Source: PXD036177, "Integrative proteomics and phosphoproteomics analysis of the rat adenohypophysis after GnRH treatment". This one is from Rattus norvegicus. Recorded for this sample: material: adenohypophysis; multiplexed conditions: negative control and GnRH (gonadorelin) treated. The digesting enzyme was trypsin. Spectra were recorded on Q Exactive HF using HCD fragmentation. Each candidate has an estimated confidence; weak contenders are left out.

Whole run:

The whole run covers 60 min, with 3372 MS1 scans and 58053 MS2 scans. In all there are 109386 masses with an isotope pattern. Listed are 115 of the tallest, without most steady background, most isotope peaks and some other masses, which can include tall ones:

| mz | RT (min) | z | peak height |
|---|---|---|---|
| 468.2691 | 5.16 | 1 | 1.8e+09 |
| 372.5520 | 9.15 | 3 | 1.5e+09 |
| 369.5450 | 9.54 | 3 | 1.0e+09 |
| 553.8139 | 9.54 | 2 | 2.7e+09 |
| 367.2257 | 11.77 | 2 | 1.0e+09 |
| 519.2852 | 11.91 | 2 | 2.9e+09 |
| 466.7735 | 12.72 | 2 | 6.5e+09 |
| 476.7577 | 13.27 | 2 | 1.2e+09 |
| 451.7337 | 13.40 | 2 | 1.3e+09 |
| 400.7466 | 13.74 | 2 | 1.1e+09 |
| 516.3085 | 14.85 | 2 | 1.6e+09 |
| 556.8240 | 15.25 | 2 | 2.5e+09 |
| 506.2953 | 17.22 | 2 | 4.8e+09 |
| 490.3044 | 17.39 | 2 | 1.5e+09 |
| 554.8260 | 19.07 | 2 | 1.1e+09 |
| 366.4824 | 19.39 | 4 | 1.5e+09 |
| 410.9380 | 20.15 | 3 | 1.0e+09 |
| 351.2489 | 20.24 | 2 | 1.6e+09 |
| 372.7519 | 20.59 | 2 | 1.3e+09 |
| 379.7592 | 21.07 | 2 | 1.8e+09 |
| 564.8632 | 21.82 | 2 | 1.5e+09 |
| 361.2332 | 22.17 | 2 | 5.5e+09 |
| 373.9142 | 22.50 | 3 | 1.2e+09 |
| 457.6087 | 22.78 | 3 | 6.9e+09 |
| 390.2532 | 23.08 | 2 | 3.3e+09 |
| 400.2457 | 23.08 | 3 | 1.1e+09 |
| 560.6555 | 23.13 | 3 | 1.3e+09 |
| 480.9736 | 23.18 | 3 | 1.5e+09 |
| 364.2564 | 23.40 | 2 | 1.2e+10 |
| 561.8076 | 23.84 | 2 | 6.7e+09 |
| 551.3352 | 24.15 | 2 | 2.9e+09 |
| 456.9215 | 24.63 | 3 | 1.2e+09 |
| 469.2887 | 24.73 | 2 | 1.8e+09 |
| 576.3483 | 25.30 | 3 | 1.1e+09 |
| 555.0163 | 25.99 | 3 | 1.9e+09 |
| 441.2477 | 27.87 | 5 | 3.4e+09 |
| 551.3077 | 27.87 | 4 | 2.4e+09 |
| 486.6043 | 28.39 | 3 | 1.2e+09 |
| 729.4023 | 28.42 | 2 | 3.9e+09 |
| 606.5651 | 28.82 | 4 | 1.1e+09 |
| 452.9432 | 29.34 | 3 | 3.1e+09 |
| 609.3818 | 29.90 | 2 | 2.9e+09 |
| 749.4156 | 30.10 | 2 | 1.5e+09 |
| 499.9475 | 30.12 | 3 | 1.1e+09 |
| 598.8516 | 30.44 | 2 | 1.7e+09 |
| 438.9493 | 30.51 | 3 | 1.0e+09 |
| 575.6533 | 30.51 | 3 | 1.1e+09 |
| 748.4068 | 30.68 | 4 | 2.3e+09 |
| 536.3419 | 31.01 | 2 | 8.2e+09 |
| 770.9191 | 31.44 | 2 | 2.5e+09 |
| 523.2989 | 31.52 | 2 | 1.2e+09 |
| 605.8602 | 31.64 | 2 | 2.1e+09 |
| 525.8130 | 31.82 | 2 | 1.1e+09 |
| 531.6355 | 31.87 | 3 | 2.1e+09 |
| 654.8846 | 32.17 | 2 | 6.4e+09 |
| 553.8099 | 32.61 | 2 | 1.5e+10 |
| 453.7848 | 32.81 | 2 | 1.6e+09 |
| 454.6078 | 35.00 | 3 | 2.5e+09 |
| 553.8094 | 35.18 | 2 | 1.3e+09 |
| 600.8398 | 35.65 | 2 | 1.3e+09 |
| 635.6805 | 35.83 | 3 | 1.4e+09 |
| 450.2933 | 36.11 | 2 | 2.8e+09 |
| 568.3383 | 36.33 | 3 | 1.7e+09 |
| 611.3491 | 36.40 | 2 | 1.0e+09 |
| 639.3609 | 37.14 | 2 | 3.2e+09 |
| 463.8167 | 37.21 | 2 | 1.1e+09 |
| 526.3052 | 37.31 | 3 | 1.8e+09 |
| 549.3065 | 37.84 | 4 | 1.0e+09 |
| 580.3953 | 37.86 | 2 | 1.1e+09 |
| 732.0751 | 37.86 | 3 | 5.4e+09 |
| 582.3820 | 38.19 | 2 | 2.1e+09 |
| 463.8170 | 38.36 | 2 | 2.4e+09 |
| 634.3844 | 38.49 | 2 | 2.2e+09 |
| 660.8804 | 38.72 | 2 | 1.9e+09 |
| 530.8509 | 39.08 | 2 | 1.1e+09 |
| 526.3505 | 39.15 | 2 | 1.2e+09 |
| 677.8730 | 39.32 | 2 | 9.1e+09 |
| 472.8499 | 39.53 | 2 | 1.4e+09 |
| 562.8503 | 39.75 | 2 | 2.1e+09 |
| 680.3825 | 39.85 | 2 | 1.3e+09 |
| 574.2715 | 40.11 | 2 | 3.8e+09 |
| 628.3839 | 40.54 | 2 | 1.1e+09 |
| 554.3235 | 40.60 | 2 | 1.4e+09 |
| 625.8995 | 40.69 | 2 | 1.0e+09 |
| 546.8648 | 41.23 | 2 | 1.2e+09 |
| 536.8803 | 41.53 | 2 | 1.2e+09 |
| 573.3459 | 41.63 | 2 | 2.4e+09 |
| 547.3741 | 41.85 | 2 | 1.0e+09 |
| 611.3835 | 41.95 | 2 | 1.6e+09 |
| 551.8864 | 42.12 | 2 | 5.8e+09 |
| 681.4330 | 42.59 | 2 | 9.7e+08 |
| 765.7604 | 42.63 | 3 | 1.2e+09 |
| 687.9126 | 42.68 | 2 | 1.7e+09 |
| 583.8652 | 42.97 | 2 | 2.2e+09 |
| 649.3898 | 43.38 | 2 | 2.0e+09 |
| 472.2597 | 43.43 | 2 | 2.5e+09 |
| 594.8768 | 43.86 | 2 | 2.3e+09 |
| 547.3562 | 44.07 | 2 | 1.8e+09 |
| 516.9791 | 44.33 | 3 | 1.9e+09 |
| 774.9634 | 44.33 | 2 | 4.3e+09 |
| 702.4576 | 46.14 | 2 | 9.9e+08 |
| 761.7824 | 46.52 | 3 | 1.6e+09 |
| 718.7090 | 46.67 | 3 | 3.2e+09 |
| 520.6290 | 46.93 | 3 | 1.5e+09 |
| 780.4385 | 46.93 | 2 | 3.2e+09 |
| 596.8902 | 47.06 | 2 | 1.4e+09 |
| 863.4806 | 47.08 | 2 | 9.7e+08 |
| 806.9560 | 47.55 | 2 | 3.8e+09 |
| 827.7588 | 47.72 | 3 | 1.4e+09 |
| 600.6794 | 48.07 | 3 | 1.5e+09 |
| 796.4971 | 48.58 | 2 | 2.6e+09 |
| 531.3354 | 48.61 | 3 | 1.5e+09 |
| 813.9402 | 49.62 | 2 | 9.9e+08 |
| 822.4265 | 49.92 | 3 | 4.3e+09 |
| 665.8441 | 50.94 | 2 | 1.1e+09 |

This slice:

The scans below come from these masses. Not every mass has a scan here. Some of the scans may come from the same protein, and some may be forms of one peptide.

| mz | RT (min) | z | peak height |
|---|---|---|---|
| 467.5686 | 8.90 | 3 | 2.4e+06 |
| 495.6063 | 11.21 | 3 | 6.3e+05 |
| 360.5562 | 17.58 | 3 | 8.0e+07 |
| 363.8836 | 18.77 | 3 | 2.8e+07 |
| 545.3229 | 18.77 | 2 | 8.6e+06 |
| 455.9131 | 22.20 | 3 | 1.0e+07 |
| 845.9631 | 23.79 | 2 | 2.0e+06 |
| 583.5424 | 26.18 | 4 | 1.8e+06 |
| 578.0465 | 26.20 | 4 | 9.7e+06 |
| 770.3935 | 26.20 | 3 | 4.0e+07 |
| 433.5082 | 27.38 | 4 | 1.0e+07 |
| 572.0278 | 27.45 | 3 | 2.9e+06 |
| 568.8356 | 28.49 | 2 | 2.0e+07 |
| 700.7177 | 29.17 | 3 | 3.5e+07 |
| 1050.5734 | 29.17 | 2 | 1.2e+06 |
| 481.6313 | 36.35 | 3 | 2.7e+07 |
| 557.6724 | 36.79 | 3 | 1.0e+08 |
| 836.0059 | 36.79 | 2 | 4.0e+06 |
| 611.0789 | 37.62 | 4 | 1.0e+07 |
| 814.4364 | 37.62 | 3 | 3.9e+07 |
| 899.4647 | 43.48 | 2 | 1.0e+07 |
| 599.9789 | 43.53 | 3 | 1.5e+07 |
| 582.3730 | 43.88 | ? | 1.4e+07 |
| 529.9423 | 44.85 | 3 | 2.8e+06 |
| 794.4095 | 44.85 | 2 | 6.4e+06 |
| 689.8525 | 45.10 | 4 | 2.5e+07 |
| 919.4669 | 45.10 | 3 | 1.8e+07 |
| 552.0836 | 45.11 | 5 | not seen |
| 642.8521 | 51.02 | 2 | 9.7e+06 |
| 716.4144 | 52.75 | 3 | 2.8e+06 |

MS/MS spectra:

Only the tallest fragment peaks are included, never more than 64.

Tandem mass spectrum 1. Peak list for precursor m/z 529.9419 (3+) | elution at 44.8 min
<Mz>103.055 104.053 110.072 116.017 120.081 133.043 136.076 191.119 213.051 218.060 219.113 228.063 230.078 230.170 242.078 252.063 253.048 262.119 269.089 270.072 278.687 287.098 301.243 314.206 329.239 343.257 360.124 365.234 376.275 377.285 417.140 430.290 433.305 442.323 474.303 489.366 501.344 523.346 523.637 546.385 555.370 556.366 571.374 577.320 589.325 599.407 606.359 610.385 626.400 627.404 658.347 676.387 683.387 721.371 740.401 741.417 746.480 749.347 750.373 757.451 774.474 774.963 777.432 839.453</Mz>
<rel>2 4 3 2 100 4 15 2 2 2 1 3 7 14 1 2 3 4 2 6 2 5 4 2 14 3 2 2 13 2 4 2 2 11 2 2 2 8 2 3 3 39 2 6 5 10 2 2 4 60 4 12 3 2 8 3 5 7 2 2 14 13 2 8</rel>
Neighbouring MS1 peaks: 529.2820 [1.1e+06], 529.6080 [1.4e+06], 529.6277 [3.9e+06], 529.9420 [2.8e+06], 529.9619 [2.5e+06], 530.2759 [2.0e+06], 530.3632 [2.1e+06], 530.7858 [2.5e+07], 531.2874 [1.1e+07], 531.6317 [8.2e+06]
Candidates, best first:
- (+229.16)-IMDC(+57.02)VGC(+57.02)FK(+229.16) - secure
Protein: ERO1-like protein alpha (Ero1a, Q8R4A1)
Fragment matches:
* 376.275 = y1
* 523.346 = y2
* 683.387 = y3
* 740.401 = y4
* 839.453 = y5
* 343.257 = b1
* 474.303 = b2
* 589.325 = b3
* 749.347 = b4
* 104.053 = M immonium
* 120.081 = F immonium
* 133.043 = C(cam) immonium
* 230.170 = tag ion

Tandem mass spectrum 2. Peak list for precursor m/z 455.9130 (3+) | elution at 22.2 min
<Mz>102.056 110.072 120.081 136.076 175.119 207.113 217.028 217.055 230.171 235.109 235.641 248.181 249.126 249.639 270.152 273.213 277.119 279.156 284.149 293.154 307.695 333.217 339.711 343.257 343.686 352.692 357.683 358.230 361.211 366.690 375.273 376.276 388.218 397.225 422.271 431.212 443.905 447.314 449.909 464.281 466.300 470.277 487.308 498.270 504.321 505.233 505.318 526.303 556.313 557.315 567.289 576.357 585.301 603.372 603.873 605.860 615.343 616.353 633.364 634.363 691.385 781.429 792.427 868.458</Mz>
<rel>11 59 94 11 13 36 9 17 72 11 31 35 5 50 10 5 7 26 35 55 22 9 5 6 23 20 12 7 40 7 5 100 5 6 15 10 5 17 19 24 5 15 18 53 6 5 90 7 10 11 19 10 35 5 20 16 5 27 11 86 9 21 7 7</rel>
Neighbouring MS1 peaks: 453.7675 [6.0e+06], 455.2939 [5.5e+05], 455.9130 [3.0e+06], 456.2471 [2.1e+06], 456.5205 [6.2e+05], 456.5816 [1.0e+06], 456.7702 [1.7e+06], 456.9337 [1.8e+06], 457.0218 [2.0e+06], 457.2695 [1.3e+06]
Candidates, best first:
- (+229.16)-MHSFEEK(+229.16) - secure
Protein: FAS-associated factor 2 (Faf2, Q5BK32)
Fragment matches:
* 376.276 = y1
* 505.318 = y2
* 634.363 = y3
* 781.429 = y4
* 868.458 = y5
* 361.211 = b1
* 498.270 = b2
* 249.639 = b2^2
* 585.301 = b3
* 293.154 = b3^2
* 366.690 = b4^2
* 431.212 = b5^2
* 487.308 = y2-18
* 616.353 = y3-18
* 567.289 = b3-18
* 284.149 = b3-18^2
* 357.683 = b4-18^2
* 333.217 = a1
* 470.277 = a2
* 449.909 = precursor-18^3
* 207.113 = internal-SF-28
* 235.109 = internal-SF
* 277.119 = internal-FE
* 102.056 = E immonium
* 110.072 = H immonium
* 120.081 = F immonium
* 230.171 = tag ion

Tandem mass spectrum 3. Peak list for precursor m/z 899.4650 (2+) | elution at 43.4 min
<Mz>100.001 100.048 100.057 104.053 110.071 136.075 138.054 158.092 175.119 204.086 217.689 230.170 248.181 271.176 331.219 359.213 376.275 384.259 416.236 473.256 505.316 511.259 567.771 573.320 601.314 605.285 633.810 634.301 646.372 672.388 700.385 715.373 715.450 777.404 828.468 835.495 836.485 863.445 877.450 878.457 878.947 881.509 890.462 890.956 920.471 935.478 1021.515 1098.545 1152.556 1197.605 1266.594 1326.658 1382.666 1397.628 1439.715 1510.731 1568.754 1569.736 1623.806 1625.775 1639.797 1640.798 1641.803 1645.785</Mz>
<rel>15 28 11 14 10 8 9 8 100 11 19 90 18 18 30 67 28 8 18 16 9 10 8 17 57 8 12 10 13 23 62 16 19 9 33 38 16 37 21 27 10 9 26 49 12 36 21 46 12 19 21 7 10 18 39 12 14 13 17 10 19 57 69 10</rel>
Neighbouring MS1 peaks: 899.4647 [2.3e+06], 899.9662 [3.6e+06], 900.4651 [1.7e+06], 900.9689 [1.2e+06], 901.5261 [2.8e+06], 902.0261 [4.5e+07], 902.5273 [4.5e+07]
Candidates, best first:
- (+229.16)-EGGQVYGTMGGMLIR - secure
Protein: Proteasome subunit beta type-9 (Psmb9, P28077)
Fragment matches:
* 175.119 = y1
* 646.372 = y6
* 777.404 = y7
* 878.457 = y8
* 935.478 = y9
* 1098.545 = y10
* 1197.605 = y11
* 1439.715 = y14
* 359.213 = b1
* 416.236 = b2
* 473.256 = b3
* 601.314 = b4
* 700.385 = b5
* 863.445 = b6
* 920.471 = b7
* 1021.515 = b8
* 1152.556 = b9
* 1266.594 = b11
* 1397.628 = b12
* 1510.731 = b13
* 1623.806 = b14
* 158.092 = y1-17
* 271.176 = y2-17
* 384.259 = y3-17
* 331.219 = a1
* 573.320 = a4
* 672.388 = a5
* 890.462 = precursor-18^2
* 890.956 = precursor-17^2
* 104.053 = M immonium
* 136.075 = Y immonium
* 230.170 = tag ion

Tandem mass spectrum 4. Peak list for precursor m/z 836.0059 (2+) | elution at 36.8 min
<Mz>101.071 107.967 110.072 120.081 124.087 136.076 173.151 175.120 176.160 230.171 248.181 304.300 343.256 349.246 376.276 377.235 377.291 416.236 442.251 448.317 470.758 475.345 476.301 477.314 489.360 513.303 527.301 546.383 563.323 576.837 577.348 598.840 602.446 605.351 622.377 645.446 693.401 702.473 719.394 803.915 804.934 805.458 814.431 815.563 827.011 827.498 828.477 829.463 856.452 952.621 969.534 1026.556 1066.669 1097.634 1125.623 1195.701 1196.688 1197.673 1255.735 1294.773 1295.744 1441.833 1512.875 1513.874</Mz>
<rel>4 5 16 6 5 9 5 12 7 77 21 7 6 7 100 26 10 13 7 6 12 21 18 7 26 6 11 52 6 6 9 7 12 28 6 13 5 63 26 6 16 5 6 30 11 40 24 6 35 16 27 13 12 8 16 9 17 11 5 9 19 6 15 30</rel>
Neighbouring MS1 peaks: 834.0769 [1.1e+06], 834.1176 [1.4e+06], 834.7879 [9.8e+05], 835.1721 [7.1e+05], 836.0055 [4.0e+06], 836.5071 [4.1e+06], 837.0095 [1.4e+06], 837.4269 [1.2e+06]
Candidates, best first:
- (+229.16)-FVENHLGVAVK(+229.16) - secure
Protein: Adenylosuccinate synthetase isozyme 1 (Adss1, M0R629)
Fragment matches:
* 376.276 = y1
* 475.345 = y2
* 546.383 = y3
* 645.446 = y4
* 702.473 = y5
* 815.563 = y6
* 952.621 = y7
* 1066.669 = y8
* 1195.701 = y9
* 1294.773 = y10
* 377.235 = b1
* 476.301 = b2
* 605.351 = b3
* 719.394 = b4
* 856.452 = b5
* 969.534 = b6
* 1026.556 = b7
* 1125.623 = b8
* 563.323 = b8^2
* 598.840 = b9^2
* 1295.744 = b10
* 349.246 = a1
* 448.317 = a2
* 577.348 = a3
* 1097.634 = a8
* 827.011 = precursor-18^2
* 827.498 = precursor-17^2
* 110.072 = H immonium
* 120.081 = F immonium
* 230.171 = tag ion

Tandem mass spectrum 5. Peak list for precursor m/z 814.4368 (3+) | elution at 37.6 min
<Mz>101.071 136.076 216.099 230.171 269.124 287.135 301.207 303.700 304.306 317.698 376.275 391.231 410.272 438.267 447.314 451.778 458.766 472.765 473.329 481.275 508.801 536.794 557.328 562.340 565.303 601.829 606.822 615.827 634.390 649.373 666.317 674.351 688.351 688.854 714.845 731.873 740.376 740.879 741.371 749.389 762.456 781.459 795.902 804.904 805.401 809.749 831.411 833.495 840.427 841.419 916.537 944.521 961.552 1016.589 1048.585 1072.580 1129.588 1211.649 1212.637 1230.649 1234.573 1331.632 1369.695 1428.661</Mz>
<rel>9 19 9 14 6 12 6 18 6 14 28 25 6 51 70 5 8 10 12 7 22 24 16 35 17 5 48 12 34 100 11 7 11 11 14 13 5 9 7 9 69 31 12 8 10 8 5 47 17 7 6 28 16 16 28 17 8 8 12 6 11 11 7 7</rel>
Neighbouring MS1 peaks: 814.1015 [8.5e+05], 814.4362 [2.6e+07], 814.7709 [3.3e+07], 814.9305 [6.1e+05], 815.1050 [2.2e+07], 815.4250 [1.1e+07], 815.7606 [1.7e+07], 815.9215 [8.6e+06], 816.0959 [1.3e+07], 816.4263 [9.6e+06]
Candidates, best first:
- (+229.16)-AHPVFYQGTYSQALSDAK(+229.16) - secure
Protein: FAS-associated factor 2 (Faf2, Q5BK32)
Fragment matches:
* 376.275 = y1
* 447.314 = y2
* 562.340 = y3
* 649.373 = y4
* 762.456 = y5
* 833.495 = y6
* 961.552 = y7
* 481.275 = y7^2
* 1048.585 = y8
* 1211.649 = y9
* 749.389 = y12^2
* 301.207 = b1
* 438.267 = b2
* 634.390 = b4
* 317.698 = b4^2
* 781.459 = b5
* 391.231 = b5^2
* 944.521 = b6
* 472.765 = b6^2
* 1072.580 = b7
* 536.794 = b7^2
* 565.303 = b8^2
* 1230.649 = b9
* 615.827 = b9^2
* 740.879 = b11^2
* 804.904 = b12^2
* 840.427 = b13^2
* 1212.637 = b9-18
* 606.822 = b9-18^2
* 688.351 = b10-18^2
* 731.873 = b11-18^2
* 795.902 = b12-18^2
* 831.411 = b13-18^2
* 410.272 = a2
* 216.099 = internal-SQ
* 269.124 = internal-QGT-18
* 287.135 = internal-QGT
* 101.071 = Q immonium
* 136.076 = Y immonium
* 230.171 = tag ion
* 688.854 = b10-18^2 13C
* 805.401 = b12^2 13C

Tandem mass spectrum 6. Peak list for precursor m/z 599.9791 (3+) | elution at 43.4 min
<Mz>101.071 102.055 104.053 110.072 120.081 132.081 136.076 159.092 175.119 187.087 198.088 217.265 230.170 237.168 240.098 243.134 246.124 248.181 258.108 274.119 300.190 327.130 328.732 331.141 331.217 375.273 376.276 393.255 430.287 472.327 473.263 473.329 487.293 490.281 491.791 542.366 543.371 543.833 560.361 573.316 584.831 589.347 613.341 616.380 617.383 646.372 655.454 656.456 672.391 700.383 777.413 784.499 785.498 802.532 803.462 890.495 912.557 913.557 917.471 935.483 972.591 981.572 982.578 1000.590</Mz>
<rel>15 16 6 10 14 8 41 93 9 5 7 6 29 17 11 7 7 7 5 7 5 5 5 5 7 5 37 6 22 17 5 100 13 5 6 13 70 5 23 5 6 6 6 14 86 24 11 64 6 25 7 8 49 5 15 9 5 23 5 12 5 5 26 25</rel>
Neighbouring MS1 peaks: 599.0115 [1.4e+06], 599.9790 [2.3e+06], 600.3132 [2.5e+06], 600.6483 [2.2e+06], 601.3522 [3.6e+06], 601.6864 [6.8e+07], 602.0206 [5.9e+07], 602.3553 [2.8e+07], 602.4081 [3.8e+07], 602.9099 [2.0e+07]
Same neutral mass as scan 3, at another charge and at about the same time. Shared peaks include scan 3's b5, y1, y6, y7 and y9.
Candidates, best first:
- (+229.16)-EGGQVYGTMGGMLIR - probable
Protein: Proteasome subunit beta type-9 (Psmb9, P28077)
Fragment matches:
* 175.119 = y1
* 589.347 = y5
* 646.372 = y6
* 777.413 = y7
* 935.483 = y9
* 700.383 = b5
* 917.471 = y9-18
* 331.217 = a1
* 672.391 = a5
* 101.071 = Q immonium
* 102.055 = E immonium
* 104.053 = M immonium
* 136.076 = Y immonium
* 230.170 = tag ion

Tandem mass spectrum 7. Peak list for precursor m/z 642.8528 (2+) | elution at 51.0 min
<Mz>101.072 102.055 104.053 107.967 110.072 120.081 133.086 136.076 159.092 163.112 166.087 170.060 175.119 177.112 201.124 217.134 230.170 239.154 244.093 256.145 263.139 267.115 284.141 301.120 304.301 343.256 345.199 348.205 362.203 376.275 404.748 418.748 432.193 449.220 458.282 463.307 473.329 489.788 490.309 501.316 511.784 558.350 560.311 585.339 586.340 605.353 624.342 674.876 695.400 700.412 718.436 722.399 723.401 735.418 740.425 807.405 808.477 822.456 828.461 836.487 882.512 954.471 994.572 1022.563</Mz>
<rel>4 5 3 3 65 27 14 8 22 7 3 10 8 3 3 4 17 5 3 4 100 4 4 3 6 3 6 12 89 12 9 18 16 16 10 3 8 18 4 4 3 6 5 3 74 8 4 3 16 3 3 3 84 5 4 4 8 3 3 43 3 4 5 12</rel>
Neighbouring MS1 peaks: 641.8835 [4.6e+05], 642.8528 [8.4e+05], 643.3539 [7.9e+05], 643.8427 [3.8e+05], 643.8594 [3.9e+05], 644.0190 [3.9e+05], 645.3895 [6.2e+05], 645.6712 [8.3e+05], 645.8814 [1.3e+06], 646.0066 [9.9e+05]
Candidates, best first:
- (+229.16)-DLQHIWPF - secure
Protein: (E3-independent) E2 ubiquitin-conjugating enzyme (Ube2o, A0A8I6A0W6)
Fragment matches:
* 166.087 = y1
* 263.139 = y2
* 449.220 = y3
* 345.199 = b1
* 458.282 = b2
* 586.340 = b3
* 723.401 = b4
* 362.203 = b4^2
* 836.487 = b5
* 418.748 = b5^2
* 1022.563 = b6
* 511.784 = b6^2
* 560.311 = b7^2
* 558.350 = a3
* 695.400 = a4
* 994.572 = a6
* 256.145 = internal-WP-28
* 284.141 = internal-WP
* 101.072 = Q immonium
* 110.072 = H immonium
* 120.081 = F immonium
* 159.092 = W immonium
* 230.170 = tag ion

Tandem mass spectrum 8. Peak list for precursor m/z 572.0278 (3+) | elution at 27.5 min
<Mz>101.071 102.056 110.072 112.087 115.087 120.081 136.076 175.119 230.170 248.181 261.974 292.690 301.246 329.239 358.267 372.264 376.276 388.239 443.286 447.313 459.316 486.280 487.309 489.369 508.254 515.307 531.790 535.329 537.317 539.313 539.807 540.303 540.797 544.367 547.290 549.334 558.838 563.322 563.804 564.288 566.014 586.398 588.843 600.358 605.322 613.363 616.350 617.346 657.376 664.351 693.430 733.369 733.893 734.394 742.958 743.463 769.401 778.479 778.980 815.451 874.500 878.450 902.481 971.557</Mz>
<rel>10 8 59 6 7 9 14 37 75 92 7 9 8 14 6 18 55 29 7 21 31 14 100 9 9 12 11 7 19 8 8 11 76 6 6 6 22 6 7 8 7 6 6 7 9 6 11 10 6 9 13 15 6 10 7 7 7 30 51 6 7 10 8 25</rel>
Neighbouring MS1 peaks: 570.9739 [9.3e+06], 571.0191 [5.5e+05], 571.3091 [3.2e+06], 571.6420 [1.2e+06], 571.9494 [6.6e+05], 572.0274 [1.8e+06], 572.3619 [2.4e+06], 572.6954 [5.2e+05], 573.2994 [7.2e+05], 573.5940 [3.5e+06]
Candidates, best first:
- (+229.16)-VGK(+229.16)PPC(+57.02)GALK(+229.16) - secure
Protein: Replication termination factor 2 (Rtf2, Q3T1J8)
Fragment matches:
* 376.276 = y1
* 489.369 = y2
* 874.500 = y6
* 971.557 = y7
* 486.280 = y7^2
* 693.430 = y9^2
* 329.239 = b1
* 372.264 = b3^2
* 549.334 = b6^2
* 613.363 = b8^2
* 301.246 = a1
* 358.267 = a2
* 230.170 = tag ion

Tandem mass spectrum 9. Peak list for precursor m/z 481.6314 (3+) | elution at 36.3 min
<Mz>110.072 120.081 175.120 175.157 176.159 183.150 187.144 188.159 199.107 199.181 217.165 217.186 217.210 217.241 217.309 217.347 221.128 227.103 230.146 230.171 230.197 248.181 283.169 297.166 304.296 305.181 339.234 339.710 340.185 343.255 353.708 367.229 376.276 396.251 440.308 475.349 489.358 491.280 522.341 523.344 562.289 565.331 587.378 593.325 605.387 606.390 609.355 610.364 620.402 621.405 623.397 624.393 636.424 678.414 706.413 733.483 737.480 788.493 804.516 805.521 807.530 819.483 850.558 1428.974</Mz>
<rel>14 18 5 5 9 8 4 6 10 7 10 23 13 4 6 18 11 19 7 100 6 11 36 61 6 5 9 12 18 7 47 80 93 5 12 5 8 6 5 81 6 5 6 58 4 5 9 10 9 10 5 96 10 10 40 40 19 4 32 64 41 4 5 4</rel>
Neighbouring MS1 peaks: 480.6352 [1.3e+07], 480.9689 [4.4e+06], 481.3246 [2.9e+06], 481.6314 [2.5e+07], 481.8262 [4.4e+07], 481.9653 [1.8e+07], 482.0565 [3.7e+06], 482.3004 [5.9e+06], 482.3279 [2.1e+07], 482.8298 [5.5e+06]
Candidates, best first:
- (+229.16)-HPELITFK(+229.16) - secure
Protein: TBC1 domain family member 23 (Tbc1d23, D4AAH9)
Fragment matches:
* 376.276 = y1
* 523.344 = y2
* 624.393 = y3
* 737.480 = y4
* 850.558 = y5
* 367.229 = b1
* 593.325 = b3
* 297.166 = b3^2
* 706.413 = b4
* 353.708 = b4^2
* 339.234 = a1
* 565.331 = a3
* 678.414 = a4
* 199.107 = internal-PE-28
* 227.103 = internal-PE
* 340.185 = internal-PEL
* 110.072 = H immonium
* 120.081 = F immonium
* 230.171 = tag ion

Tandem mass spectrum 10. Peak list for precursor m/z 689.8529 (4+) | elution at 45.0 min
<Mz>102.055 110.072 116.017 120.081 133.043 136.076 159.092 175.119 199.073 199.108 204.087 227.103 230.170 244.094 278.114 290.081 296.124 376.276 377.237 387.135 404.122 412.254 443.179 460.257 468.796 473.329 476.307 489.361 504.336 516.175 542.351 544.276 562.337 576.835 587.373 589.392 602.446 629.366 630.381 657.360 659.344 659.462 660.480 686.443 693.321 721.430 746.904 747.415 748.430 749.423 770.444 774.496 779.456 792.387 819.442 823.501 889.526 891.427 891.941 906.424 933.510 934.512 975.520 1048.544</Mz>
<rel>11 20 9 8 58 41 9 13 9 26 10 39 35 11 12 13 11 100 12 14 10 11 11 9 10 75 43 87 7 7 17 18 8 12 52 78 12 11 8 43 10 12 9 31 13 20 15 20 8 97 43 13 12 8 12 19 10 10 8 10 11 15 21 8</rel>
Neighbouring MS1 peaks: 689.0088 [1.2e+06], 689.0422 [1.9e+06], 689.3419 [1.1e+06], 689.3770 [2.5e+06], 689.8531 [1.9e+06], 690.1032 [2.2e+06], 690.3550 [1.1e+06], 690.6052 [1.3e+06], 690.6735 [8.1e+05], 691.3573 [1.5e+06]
Candidates, best first:
- (+229.16)-FVLC(+57.02)PEC(+57.02)ENPETDLHVNPK(+229.16) - secure
Protein: Eukaryotic translation initiation factor 5 (Eif5, Q07205)
Fragment matches:
* 376.276 = y1
* 473.329 = y2
* 587.373 = y3
* 686.443 = y4
* 823.501 = y5
* 412.254 = y5^2
* 468.796 = y6^2
* 576.835 = y8^2
* 460.257 = y10^3
* 746.904 = y11^2
* 377.237 = b1
* 476.307 = b2
* 589.392 = b3
* 749.423 = b4
* 975.520 = b6
* 721.430 = a4
* 199.108 = internal-PE-28
* 227.103 = internal-PE
* 244.094 = internal-EN
* 290.081 = internal-EC(+57.02)
* 387.135 = internal-C(+57.02)PE
* 404.122 = internal-C(+57.02)EN
* 443.179 = internal-PETD
* 516.175 = internal-PEC(+57.02)E
* 693.321 = internal-PETDLH
* 102.055 = E immonium
* 110.072 = H immonium
* 120.081 = F immonium
* 133.043 = C(cam) immonium
* 230.170 = tag ion

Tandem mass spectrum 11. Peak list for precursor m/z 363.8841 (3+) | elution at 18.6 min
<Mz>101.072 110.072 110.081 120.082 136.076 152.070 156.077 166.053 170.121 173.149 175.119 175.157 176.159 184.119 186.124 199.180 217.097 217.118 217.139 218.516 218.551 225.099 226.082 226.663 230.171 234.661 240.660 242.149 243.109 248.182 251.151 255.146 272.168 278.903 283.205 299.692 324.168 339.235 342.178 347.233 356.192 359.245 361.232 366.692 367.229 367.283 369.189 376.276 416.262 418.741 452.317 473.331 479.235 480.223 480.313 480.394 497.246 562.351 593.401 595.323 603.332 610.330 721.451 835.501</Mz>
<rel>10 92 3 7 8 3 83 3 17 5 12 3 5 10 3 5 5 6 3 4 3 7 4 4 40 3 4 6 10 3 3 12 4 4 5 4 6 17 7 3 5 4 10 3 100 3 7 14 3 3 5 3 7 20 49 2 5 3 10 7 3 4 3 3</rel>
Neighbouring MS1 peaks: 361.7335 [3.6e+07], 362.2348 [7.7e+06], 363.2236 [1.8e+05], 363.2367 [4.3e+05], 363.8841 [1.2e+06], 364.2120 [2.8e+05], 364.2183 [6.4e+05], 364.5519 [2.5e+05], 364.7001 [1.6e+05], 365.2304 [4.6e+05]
Candidates, best first:
- (+229.16)-HLLQNVH - secure
Protein: ERO1-like protein alpha (Ero1a, Q8R4A1)
Fragment matches:
* 156.077 = y1
* 255.146 = y2
* 369.189 = y3
* 497.246 = y4
* 610.330 = y5
* 367.229 = b1
* 184.119 = b1^2
* 480.313 = b2
* 240.660 = b2^2
* 593.401 = b3
* 721.451 = b4
* 361.232 = b4^2
* 835.501 = b5
* 479.235 = y4-18
* 480.223 = y4-17
* 339.235 = a1
* 452.317 = a2
* 242.149 = internal-LQ
* 243.109 = internal-QN
* 342.178 = internal-QNV
* 356.192 = internal-LQN
* 101.072 = Q immonium
* 110.072 = H immonium
* 230.171 = tag ion

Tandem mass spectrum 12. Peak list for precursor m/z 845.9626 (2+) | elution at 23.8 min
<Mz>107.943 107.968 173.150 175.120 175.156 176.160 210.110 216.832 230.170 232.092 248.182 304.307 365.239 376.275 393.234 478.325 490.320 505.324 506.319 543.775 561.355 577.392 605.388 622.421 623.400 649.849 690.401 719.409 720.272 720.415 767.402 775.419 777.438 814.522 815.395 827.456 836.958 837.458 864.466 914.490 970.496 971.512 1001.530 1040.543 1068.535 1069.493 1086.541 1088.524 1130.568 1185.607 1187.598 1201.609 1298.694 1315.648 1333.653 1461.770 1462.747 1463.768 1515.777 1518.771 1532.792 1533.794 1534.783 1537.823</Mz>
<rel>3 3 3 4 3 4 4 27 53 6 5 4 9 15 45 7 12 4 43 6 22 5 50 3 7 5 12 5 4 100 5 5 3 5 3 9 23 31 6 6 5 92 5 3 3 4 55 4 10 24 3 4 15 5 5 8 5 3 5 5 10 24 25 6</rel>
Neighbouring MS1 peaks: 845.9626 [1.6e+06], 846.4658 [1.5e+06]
Candidates, best first:
- (+229.16)-YIVN(+0.98)GSHEANK(+229.16) - secure
Protein: Eukaryotic translation initiation factor 5 (Eif5, Q07205)
Fragment matches:
* 376.275 = y1
* 490.320 = y2
* 561.355 = y3
* 690.401 = y4
* 827.456 = y5
* 914.490 = y6
* 971.512 = y7
* 1086.541 = y8
* 543.775 = y8^2
* 1185.607 = y9
* 1298.694 = y10
* 649.849 = y10^2
* 393.234 = b1
* 506.319 = b2
* 605.388 = b3
* 720.415 = b4
* 777.438 = b5
* 864.466 = b6
* 1001.530 = b7
* 1130.568 = b8
* 1201.609 = b9
* 1315.648 = b10
* 1068.535 = y8-18
* 365.239 = a1
* 478.325 = a2
* 577.392 = a3
* 836.958 = precursor-18^2
* 837.458 = precursor-17^2
* 230.170 = tag ion

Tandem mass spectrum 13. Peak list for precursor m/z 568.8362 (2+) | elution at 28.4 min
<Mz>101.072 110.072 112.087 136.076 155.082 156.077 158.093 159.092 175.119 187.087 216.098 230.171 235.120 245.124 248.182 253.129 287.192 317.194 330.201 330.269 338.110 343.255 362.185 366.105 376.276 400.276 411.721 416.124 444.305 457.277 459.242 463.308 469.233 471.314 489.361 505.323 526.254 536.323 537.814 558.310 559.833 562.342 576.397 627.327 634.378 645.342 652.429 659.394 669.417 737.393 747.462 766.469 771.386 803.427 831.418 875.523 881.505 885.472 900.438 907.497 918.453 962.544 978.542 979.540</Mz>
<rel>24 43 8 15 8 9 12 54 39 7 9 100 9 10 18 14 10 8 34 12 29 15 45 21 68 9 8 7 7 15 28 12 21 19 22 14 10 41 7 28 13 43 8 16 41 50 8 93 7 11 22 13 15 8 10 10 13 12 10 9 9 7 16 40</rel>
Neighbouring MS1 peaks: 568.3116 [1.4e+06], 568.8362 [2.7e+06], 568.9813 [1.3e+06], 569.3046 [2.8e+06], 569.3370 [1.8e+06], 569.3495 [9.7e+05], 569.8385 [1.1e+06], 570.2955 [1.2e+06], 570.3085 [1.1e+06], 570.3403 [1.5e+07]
Candidates, best first:
- (+229.16)-GLAYIQSR - secure
Protein: TBC1 domain family member 23 (Tbc1d23, D4AAH9)
Fragment matches:
* 175.119 = y1
* 737.393 = y6
* 287.192 = b1
* 400.276 = b2
* 471.314 = b3
* 634.378 = b4
* 747.462 = b5
* 875.523 = b6
* 962.544 = b7
* 158.093 = y1-17
* 245.124 = y2-17
* 559.833 = precursor-18^2
* 101.072 = Q immonium
* 112.087 = R-17 immonium
* 136.076 = Y immonium
* 230.171 = tag ion

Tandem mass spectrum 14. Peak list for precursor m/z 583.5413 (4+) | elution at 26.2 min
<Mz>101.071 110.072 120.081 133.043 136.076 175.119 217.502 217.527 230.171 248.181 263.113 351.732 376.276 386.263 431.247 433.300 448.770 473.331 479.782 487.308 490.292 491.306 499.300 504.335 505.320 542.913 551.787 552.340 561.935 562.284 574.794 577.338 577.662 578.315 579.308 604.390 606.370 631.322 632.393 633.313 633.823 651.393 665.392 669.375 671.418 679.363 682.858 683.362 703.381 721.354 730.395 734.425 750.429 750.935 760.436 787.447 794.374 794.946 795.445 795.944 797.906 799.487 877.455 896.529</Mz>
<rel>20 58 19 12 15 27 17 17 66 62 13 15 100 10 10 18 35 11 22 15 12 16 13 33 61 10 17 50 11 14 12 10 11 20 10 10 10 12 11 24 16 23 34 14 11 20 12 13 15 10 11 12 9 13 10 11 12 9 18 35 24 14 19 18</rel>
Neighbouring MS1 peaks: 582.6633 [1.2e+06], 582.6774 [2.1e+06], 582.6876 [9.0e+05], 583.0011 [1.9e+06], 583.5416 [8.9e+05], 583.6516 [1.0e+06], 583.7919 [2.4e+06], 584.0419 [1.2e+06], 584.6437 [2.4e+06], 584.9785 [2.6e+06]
Candidates, best first:
- (+229.16)-NSFTC(+57.02)QVTHEGNTVEK(+229.16) + a sodium ion in place of a proton (+21.982 Da) (site open) - probable
Protein: Ig lambda-2 chain C region (P20767)
Fragment matches:
* 376.276 = y1
* 505.320 = y2
* 604.390 = y3
* 682.858 = y10^2
* 431.247 = b2
* 578.315 = b3
* 679.363 = b4
* 487.308 = y2-18
* 101.071 = Q immonium
* 110.072 = H immonium
* 120.081 = F immonium
* 133.043 = C(cam) immonium
* 230.171 = tag ion
* 683.362 = y10^2 13C

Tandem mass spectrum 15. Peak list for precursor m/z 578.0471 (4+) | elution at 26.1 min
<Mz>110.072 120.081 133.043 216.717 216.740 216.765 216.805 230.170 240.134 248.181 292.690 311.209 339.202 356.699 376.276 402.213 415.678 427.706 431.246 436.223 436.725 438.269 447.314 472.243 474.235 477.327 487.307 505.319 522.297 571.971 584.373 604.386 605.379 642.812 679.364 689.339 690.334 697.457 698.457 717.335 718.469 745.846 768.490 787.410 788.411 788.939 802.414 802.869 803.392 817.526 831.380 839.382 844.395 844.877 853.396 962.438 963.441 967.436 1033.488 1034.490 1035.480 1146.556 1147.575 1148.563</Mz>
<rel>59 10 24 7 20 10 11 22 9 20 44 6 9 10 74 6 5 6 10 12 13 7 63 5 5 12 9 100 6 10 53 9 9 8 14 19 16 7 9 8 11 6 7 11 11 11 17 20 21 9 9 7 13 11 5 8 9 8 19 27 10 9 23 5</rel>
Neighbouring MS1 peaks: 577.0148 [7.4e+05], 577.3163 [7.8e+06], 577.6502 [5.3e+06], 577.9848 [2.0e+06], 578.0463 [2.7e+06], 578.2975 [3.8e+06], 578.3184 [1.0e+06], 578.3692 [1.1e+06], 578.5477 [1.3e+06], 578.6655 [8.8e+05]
Compared with scan 14, this peptide measures about 21.98 Da lighter. Recurring here: that scan's b2, b4, y1, y2 and y3.
Candidates, best first:
- (+229.16)-NSFTC(+57.02)QVTHEGNTVEK(+229.16) - secure
Protein: Ig lambda-2 chain C region (P20767)
Fragment matches:
* 376.276 = y1
* 505.319 = y2
* 604.386 = y3
* 431.246 = b2
* 679.364 = b4
* 839.382 = b5
* 967.436 = b6
* 717.335 = b10^2
* 745.846 = b11^2
* 802.869 = b12^2
* 853.396 = b13^2
* 487.307 = y2-18
* 844.395 = b13-18^2
* 844.877 = b13-17^2
* 110.072 = H immonium
* 120.081 = F immonium
* 133.043 = C(cam) immonium
* 230.170 = tag ion

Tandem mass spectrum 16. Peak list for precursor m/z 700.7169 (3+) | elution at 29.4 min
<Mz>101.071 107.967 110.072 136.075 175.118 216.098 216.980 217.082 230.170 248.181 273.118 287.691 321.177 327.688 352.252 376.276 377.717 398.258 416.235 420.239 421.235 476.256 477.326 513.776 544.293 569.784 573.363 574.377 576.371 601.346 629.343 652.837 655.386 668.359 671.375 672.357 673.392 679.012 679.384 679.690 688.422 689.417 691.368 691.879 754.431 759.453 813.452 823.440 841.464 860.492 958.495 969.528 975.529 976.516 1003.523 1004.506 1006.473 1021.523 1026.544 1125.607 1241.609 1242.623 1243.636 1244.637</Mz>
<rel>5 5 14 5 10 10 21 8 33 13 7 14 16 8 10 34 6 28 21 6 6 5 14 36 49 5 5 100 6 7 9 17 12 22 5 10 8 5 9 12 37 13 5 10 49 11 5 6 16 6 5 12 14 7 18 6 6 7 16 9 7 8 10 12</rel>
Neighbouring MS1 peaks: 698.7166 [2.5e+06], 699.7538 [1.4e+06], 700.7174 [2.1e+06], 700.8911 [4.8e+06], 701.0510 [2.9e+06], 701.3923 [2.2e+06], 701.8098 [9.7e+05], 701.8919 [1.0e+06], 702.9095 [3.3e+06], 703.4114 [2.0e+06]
Candidates, best first:
- (+229.16)-AN(+0.98)GAPISQGVDTANPTK(+229.16) - secure
Protein: Ig lambda-2 chain C region (P20767)
Fragment matches:
* 376.276 = y1
* 477.326 = y2
* 574.377 = y3
* 287.691 = y3^2
* 688.422 = y4
* 759.453 = y5
* 975.529 = y7
* 416.235 = b2
* 544.293 = b4
* 754.431 = b6
* 841.464 = b7
* 969.528 = b8
* 1026.544 = b9
* 1125.607 = b10
* 958.495 = y7-17
* 216.098 = internal-SQ
* 217.082 = internal-DT
* 273.118 = internal-SQG
* 101.071 = Q immonium
* 230.170 = tag ion

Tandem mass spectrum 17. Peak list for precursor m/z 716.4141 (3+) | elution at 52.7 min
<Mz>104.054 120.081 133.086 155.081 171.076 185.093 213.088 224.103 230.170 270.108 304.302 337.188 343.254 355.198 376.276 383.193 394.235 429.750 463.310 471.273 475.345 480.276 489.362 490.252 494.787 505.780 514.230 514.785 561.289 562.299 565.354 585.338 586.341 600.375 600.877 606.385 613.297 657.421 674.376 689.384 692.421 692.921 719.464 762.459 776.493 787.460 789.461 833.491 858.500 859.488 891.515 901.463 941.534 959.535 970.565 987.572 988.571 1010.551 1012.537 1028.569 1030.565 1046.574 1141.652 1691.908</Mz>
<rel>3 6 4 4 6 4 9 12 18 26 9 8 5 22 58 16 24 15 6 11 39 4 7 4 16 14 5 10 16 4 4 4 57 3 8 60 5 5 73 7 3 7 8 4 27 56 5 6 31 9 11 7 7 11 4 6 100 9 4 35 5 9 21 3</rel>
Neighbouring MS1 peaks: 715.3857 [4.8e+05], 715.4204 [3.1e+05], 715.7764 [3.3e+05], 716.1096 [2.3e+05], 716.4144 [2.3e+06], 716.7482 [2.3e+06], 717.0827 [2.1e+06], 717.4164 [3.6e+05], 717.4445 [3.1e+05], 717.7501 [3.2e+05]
Candidates, best first:
- (+229.16)-EMALLATSLPDGIMVK(+229.16) - secure
Protein: (E3-independent) E2 ubiquitin-conjugating enzyme (Ube2o, A0A8I6A0W6)
Fragment matches:
* 376.276 = y1
* 475.345 = y2
* 606.385 = y3
* 719.464 = y4
* 776.493 = y5
* 891.515 = y6
* 988.571 = y7
* 494.787 = y7^2
* 490.252 = b2
* 561.289 = b3
* 674.376 = b4
* 787.460 = b5
* 858.500 = b6
* 959.535 = b7
* 1046.574 = b8
* 970.565 = y7-18
* 586.341 = y9-17^2
* 941.534 = b7-18
* 1028.569 = b8-18
* 1141.652 = b9-18
* 185.093 = internal-PD-28
* 213.088 = internal-PD
* 270.108 = internal-PDG
* 383.193 = internal-LPDG
* 514.230 = internal-PDGIM
* 613.297 = internal-PDGIMV
* 104.054 = M immonium
* 230.170 = tag ion

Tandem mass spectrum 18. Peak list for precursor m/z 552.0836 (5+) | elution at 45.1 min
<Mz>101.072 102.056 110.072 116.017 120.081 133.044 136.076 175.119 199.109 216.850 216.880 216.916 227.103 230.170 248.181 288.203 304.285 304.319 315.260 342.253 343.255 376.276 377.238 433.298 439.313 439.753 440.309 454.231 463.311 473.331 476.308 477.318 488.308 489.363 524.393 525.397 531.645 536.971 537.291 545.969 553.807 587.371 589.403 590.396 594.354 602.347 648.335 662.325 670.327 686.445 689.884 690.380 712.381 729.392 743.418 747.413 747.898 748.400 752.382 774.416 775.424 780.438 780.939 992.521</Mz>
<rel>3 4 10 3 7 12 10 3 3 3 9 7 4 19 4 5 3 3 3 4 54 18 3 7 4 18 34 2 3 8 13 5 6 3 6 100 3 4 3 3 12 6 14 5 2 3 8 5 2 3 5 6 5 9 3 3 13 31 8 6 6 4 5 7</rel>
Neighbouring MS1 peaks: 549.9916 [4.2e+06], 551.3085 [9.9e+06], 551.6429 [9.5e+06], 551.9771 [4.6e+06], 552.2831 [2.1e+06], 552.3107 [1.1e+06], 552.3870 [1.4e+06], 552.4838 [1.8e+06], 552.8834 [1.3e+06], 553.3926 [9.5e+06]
Same neutral mass as scan 10, at another charge and at about the same time. Recurring here: scan 10's b1, b2, b3, y1, y2, y3 and y4.
Candidates, best first:
- (+229.16)-FVLC(+57.02)PEC(+57.02)ENPETDLHVNPK(+229.16) - probable
Protein: Eukaryotic translation initiation factor 5 (Eif5, Q07205)
Fragment matches:
* 376.276 = y1
* 473.331 = y2
* 587.371 = y3
* 686.445 = y4
* 689.884 = y10^2
* 377.238 = b1
* 476.308 = b2
* 589.403 = b3
* 102.056 = E immonium
* 110.072 = H immonium
* 120.081 = F immonium
* 133.044 = C(cam) immonium
* 230.170 = tag ion
* 690.380 = y10^2 13C

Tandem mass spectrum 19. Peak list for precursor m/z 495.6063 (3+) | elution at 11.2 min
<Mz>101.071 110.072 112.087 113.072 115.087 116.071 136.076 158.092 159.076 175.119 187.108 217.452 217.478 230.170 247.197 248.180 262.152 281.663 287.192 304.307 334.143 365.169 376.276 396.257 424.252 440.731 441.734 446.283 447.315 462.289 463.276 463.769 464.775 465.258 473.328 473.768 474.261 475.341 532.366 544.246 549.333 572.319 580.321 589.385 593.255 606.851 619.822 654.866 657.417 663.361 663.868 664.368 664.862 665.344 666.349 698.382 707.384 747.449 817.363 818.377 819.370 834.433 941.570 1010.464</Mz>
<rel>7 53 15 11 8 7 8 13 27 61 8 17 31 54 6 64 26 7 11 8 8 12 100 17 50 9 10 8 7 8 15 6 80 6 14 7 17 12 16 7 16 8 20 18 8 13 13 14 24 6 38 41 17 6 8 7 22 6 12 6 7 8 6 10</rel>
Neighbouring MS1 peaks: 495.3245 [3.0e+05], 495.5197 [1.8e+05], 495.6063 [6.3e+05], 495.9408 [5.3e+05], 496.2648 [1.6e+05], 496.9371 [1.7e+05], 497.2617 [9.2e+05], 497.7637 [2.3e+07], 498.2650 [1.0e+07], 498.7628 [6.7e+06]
Candidates, best first:
- ASNDRPPGTGGVK(+229.16) - secure
Protein: Adenylosuccinate synthetase isozyme 1 (Adss1, M0R629)
Fragment matches:
* 376.276 = y1
* 475.341 = y2
* 532.366 = y3
* 589.385 = y4
* 747.449 = y6
* 941.570 = y8
* 549.333 = y9^2
* 606.851 = y10^2
* 663.868 = y11^2
* 707.384 = y12^2
* 159.076 = b2
* 544.246 = b5
* 1010.464 = b11
* 654.866 = y11-18^2
* 698.382 = y12-18^2
* 112.087 = R-17 immonium
* 230.170 = tag ion
* 664.368 = y11^2 13C

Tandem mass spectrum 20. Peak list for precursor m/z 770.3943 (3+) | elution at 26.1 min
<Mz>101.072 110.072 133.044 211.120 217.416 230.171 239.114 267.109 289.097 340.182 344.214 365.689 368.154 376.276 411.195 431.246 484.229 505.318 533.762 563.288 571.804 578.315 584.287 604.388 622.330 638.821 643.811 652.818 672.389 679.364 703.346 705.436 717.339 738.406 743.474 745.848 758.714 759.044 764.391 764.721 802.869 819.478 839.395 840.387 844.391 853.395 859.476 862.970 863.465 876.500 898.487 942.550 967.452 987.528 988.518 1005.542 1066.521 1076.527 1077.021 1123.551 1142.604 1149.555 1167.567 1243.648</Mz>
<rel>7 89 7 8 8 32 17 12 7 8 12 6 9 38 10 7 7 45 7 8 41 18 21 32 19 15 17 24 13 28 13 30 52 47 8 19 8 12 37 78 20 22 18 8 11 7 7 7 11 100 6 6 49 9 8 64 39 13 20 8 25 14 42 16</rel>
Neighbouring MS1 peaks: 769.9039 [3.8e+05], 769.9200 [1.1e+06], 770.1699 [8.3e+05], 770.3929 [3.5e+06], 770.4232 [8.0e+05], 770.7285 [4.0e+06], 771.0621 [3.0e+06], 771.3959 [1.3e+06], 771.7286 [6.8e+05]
Same neutral mass as scan 15, at another charge and at about the same time. The peaks in common include scan 15's b6, b10^2, b11^2, b12^2, b13^2, y1, y2 and y3.
Candidates, best first:
- (+229.16)-NSFTC(+57.02)QVTHEGNTVEK(+229.16) - secure
Protein: Ig lambda-2 chain C region (P20767)
Fragment matches:
* 376.276 = y1
* 505.318 = y2
* 604.388 = y3
* 705.436 = y4
* 819.478 = y5
* 876.500 = y6
* 1005.542 = y7
* 1142.604 = y8
* 571.804 = y8^2
* 1243.648 = y9
* 622.330 = y9^2
* 344.214 = b1
* 431.246 = b2
* 578.315 = b3
* 679.364 = b4
* 839.395 = b5
* 967.452 = b6
* 1066.521 = b7
* 1167.567 = b8
* 652.818 = b9^2
* 717.339 = b10^2
* 745.848 = b11^2
* 802.869 = b12^2
* 853.395 = b13^2
* 859.476 = y6-17
* 987.528 = y7-18
* 988.518 = y7-17
* 563.288 = y8-17^2
* 1149.555 = b8-18
* 643.811 = b9-18^2
* 844.391 = b13-18^2
* 764.391 = precursor-18^3
* 764.721 = precursor-17^3
* 211.120 = internal-TH-28
* 239.114 = internal-TH
* 267.109 = internal-HE
* 289.097 = internal-C(+57.02)Q
* 368.154 = internal-THE
* 101.072 = Q immonium
* 110.072 = H immonium
* 133.044 = C(cam) immonium
* 230.171 = tag ion

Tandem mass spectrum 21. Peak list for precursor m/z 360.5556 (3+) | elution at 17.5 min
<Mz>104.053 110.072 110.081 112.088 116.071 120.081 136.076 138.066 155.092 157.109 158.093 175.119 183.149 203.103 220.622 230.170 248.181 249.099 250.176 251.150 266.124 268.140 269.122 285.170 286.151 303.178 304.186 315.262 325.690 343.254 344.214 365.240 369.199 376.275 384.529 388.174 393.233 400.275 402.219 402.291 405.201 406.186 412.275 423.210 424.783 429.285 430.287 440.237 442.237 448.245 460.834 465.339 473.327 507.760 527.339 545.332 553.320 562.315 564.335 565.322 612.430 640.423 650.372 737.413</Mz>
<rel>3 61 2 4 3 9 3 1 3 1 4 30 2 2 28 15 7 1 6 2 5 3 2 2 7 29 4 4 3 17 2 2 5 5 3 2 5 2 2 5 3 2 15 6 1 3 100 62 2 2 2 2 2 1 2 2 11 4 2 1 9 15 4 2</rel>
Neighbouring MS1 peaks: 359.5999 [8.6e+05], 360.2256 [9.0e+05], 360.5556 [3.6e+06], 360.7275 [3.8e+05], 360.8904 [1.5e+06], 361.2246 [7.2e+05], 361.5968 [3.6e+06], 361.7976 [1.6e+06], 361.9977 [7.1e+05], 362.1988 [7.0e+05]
Candidates, best first:
- (+229.16)-LSPLHQR - secure
Protein: Proteasome subunit beta type-9 (Psmb9, P28077)
Fragment matches:
* 175.119 = y1
* 303.178 = y2
* 440.237 = y3
* 220.622 = y3^2
* 553.320 = y4
* 650.372 = y5
* 325.690 = y5^2
* 737.413 = y6
* 343.254 = b1
* 430.287 = b2
* 527.339 = b3
* 640.423 = b4
* 157.109 = y1-18
* 158.093 = y1-17
* 286.151 = y2-17
* 423.210 = y3-17
* 412.275 = b2-18
* 315.262 = a1
* 402.291 = a2
* 612.430 = a4
* 251.150 = internal-LH
* 266.124 = internal-HQ
* 110.072 = H immonium
* 112.088 = R-17 immonium
* 230.170 = tag ion

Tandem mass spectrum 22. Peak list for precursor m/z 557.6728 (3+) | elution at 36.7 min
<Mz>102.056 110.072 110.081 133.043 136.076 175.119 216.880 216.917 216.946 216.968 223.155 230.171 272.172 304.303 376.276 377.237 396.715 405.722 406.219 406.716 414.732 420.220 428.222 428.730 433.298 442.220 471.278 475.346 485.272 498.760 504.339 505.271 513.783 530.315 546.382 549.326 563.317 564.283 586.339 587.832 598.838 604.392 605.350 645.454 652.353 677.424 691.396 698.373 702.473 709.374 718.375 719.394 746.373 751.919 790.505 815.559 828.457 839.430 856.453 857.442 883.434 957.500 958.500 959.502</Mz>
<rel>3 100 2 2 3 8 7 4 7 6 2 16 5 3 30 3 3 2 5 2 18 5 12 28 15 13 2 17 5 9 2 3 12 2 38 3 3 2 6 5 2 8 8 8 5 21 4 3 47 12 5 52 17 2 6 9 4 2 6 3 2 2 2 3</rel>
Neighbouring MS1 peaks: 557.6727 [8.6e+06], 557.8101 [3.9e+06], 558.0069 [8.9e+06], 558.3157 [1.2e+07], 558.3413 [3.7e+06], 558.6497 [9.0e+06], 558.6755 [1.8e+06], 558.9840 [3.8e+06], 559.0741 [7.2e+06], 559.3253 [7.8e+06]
Same neutral mass as scan 4, at another charge and at about the same time. The peaks in common include scan 4's b8^2, b9^2, y1, y2, y3, y4, y5 and y6.
Candidates, best first:
- (+229.16)-FVENHLGVAVK(+229.16) - secure
Protein: Adenylosuccinate synthetase isozyme 1 (Adss1, M0R629)
Fragment matches:
* 376.276 = y1
* 475.346 = y2
* 546.382 = y3
* 645.454 = y4
* 702.473 = y5
* 815.559 = y6
* 377.237 = b1
* 605.350 = b3
* 719.394 = b4
* 856.453 = b5
* 428.730 = b5^2
* 485.272 = b6^2
* 513.783 = b7^2
* 563.317 = b8^2
* 598.838 = b9^2
* 839.430 = b5-17
* 420.220 = b5-17^2
* 505.271 = b7-17^2
* 691.396 = a4
* 828.457 = a5
* 102.056 = E immonium
* 110.072 = H immonium
* 230.171 = tag ion

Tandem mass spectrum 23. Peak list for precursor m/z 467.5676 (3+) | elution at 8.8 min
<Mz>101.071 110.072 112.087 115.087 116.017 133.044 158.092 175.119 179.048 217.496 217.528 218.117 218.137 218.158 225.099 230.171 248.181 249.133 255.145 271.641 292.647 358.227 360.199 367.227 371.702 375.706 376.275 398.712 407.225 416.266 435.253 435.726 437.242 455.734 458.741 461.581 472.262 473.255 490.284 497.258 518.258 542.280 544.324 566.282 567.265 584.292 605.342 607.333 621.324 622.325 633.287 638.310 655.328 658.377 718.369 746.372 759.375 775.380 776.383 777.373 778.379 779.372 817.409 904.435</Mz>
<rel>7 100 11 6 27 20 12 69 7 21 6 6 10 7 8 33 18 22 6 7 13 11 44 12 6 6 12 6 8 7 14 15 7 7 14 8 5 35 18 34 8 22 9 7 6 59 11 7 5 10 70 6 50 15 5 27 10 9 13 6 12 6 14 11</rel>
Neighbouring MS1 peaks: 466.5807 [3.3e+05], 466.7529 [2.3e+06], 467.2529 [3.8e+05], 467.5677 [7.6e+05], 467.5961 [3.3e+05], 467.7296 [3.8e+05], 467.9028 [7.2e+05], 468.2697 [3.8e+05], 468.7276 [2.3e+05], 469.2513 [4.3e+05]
Candidates, best first:
- (+229.16)-QDC(+57.02)LASHGQR - secure
Protein: Tectonic family member 1 (Tctn1, D4A3L5)
Fragment matches:
* 175.119 = y1
* 360.199 = y3
* 497.258 = y4
* 249.133 = y4^2
* 584.292 = y5
* 292.647 = y5^2
* 655.328 = y6
* 358.227 = b1
* 473.255 = b2
* 633.287 = b3
* 746.372 = b4
* 817.409 = b5
* 904.435 = b6
* 158.092 = y1-17
* 566.282 = y5-18
* 567.265 = y5-17
* 375.706 = y7-18^2
* 225.099 = internal-SH
* 101.071 = Q immonium
* 110.072 = H immonium
* 112.087 = R-17 immonium
* 133.044 = C(cam) immonium
* 230.171 = tag ion

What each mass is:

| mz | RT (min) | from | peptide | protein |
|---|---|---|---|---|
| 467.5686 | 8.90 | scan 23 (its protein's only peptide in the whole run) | (+229.16)-QDC(+57.02)LASHGQR | Tctn1 (rests on one peptide) |
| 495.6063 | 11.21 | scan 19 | ASNDRPPGTGGVK(+229.16) | Adss1 |
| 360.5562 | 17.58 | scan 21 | (+229.16)-LSPLHQR | Psmb9 |
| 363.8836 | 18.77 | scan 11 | (+229.16)-HLLQNVH | Ero1a |
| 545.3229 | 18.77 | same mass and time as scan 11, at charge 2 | (+229.16)-HLLQNVH | Ero1a |
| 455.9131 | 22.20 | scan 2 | (+229.16)-MHSFEEK(+229.16) | Faf2 |
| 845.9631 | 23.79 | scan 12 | (+229.16)-YIVN(+0.98)GSHEANK(+229.16) | Eif5 |
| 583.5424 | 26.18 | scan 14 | (+229.16)-NSFTC(+57.02)QVTHEGNTVEK(+229.16) + a sodium ion in place of a proton (+21.982 Da) (site open) | Ig lambda-2 chain C region (P20767) |
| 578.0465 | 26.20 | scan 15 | (+229.16)-NSFTC(+57.02)QVTHEGNTVEK(+229.16) | Ig lambda-2 chain C region (P20767) |
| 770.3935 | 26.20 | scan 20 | (+229.16)-NSFTC(+57.02)QVTHEGNTVEK(+229.16) | Ig lambda-2 chain C region (P20767) |
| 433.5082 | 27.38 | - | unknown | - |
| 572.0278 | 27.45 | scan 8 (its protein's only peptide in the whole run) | (+229.16)-VGK(+229.16)PPC(+57.02)GALK(+229.16) | Rtf2 (rests on one peptide) |
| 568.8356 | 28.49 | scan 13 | (+229.16)-GLAYIQSR | Tbc1d23 |
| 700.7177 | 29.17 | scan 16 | (+229.16)-AN(+0.98)GAPISQGVDTANPTK(+229.16) | Ig lambda-2 chain C region (P20767) |
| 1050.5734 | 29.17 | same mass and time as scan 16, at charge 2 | (+229.16)-AN(+0.98)GAPISQGVDTANPTK(+229.16) | Ig lambda-2 chain C region (P20767) |
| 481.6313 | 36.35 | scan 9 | (+229.16)-HPELITFK(+229.16) | Tbc1d23 |
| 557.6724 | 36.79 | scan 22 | (+229.16)-FVENHLGVAVK(+229.16) | Adss1 |
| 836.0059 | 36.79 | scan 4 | (+229.16)-FVENHLGVAVK(+229.16) | Adss1 |
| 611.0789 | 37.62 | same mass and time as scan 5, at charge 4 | (+229.16)-AHPVFYQGTYSQALSDAK(+229.16) | Faf2 |
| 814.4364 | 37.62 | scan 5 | (+229.16)-AHPVFYQGTYSQALSDAK(+229.16) | Faf2 |
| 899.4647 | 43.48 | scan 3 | (+229.16)-EGGQVYGTMGGMLIR | Psmb9 |
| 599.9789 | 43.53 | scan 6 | (+229.16)-EGGQVYGTMGGMLIR | Psmb9 |
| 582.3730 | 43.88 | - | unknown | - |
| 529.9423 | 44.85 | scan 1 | (+229.16)-IMDC(+57.02)VGC(+57.02)FK(+229.16) | Ero1a |
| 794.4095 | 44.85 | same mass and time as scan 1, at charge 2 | (+229.16)-IMDC(+57.02)VGC(+57.02)FK(+229.16) | Ero1a |
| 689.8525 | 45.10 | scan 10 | (+229.16)-FVLC(+57.02)PEC(+57.02)ENPETDLHVNPK(+229.16) | Eif5 |
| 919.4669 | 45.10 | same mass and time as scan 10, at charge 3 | (+229.16)-FVLC(+57.02)PEC(+57.02)ENPETDLHVNPK(+229.16) | Eif5 |
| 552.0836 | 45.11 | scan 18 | (+229.16)-FVLC(+57.02)PEC(+57.02)ENPETDLHVNPK(+229.16) | Eif5 |
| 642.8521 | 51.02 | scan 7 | (+229.16)-DLQHIWPF | Ube2o |
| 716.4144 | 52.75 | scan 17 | (+229.16)-EMALLATSLPDGIMVK(+229.16) | Ube2o |

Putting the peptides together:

- Scans 1 and 11: 2 peptides of ERO1-like protein alpha (Ero1a, Q8R4A1). These scans cover residues 384-392 and 458-464 of its 464 residues.
- Scans 2 and 5: 2 peptides of FAS-associated factor 2 (Faf2, Q5BK32). These scans cover residues 41-47 and 51-68 of its 346 residues.
- Scans 3, 6 and 21: 2 peptides of Proteasome subunit beta type-9 (Psmb9, P28077). These scans cover residues 54-60 and 127-141 of its 219 residues.
- Scans 4, 19 and 22: 2 peptides of Adenylosuccinate synthetase isozyme 1 (Adss1, M0R629). These scans cover residues 6-18 and 432-442 of its 457 residues.
- Scans 7 and 17: 2 peptides of (E3-independent) E2 ubiquitin-conjugating enzyme (Ube2o, A0A8I6A0W6). These scans cover residues 189-196 and 961-976 of its 1291 residues.
- Scans 9 and 13: 2 peptides of TBC1 domain family member 23 (Tbc1d23, D4AAH9). These scans cover residues 628-635 and 650-657 of its 699 residues.
- Scans 10, 12 and 18: 2 peptides of Eukaryotic translation initiation factor 5 (Eif5, Q07205). These scans cover residues 74-84 and 96-114 of its 429 residues.
- Scans 14, 15, 16 and 20: 2 peptides of Ig lambda-2 chain C region (P20767). These scans cover residues 43-59 and 81-96 of its 104 residues.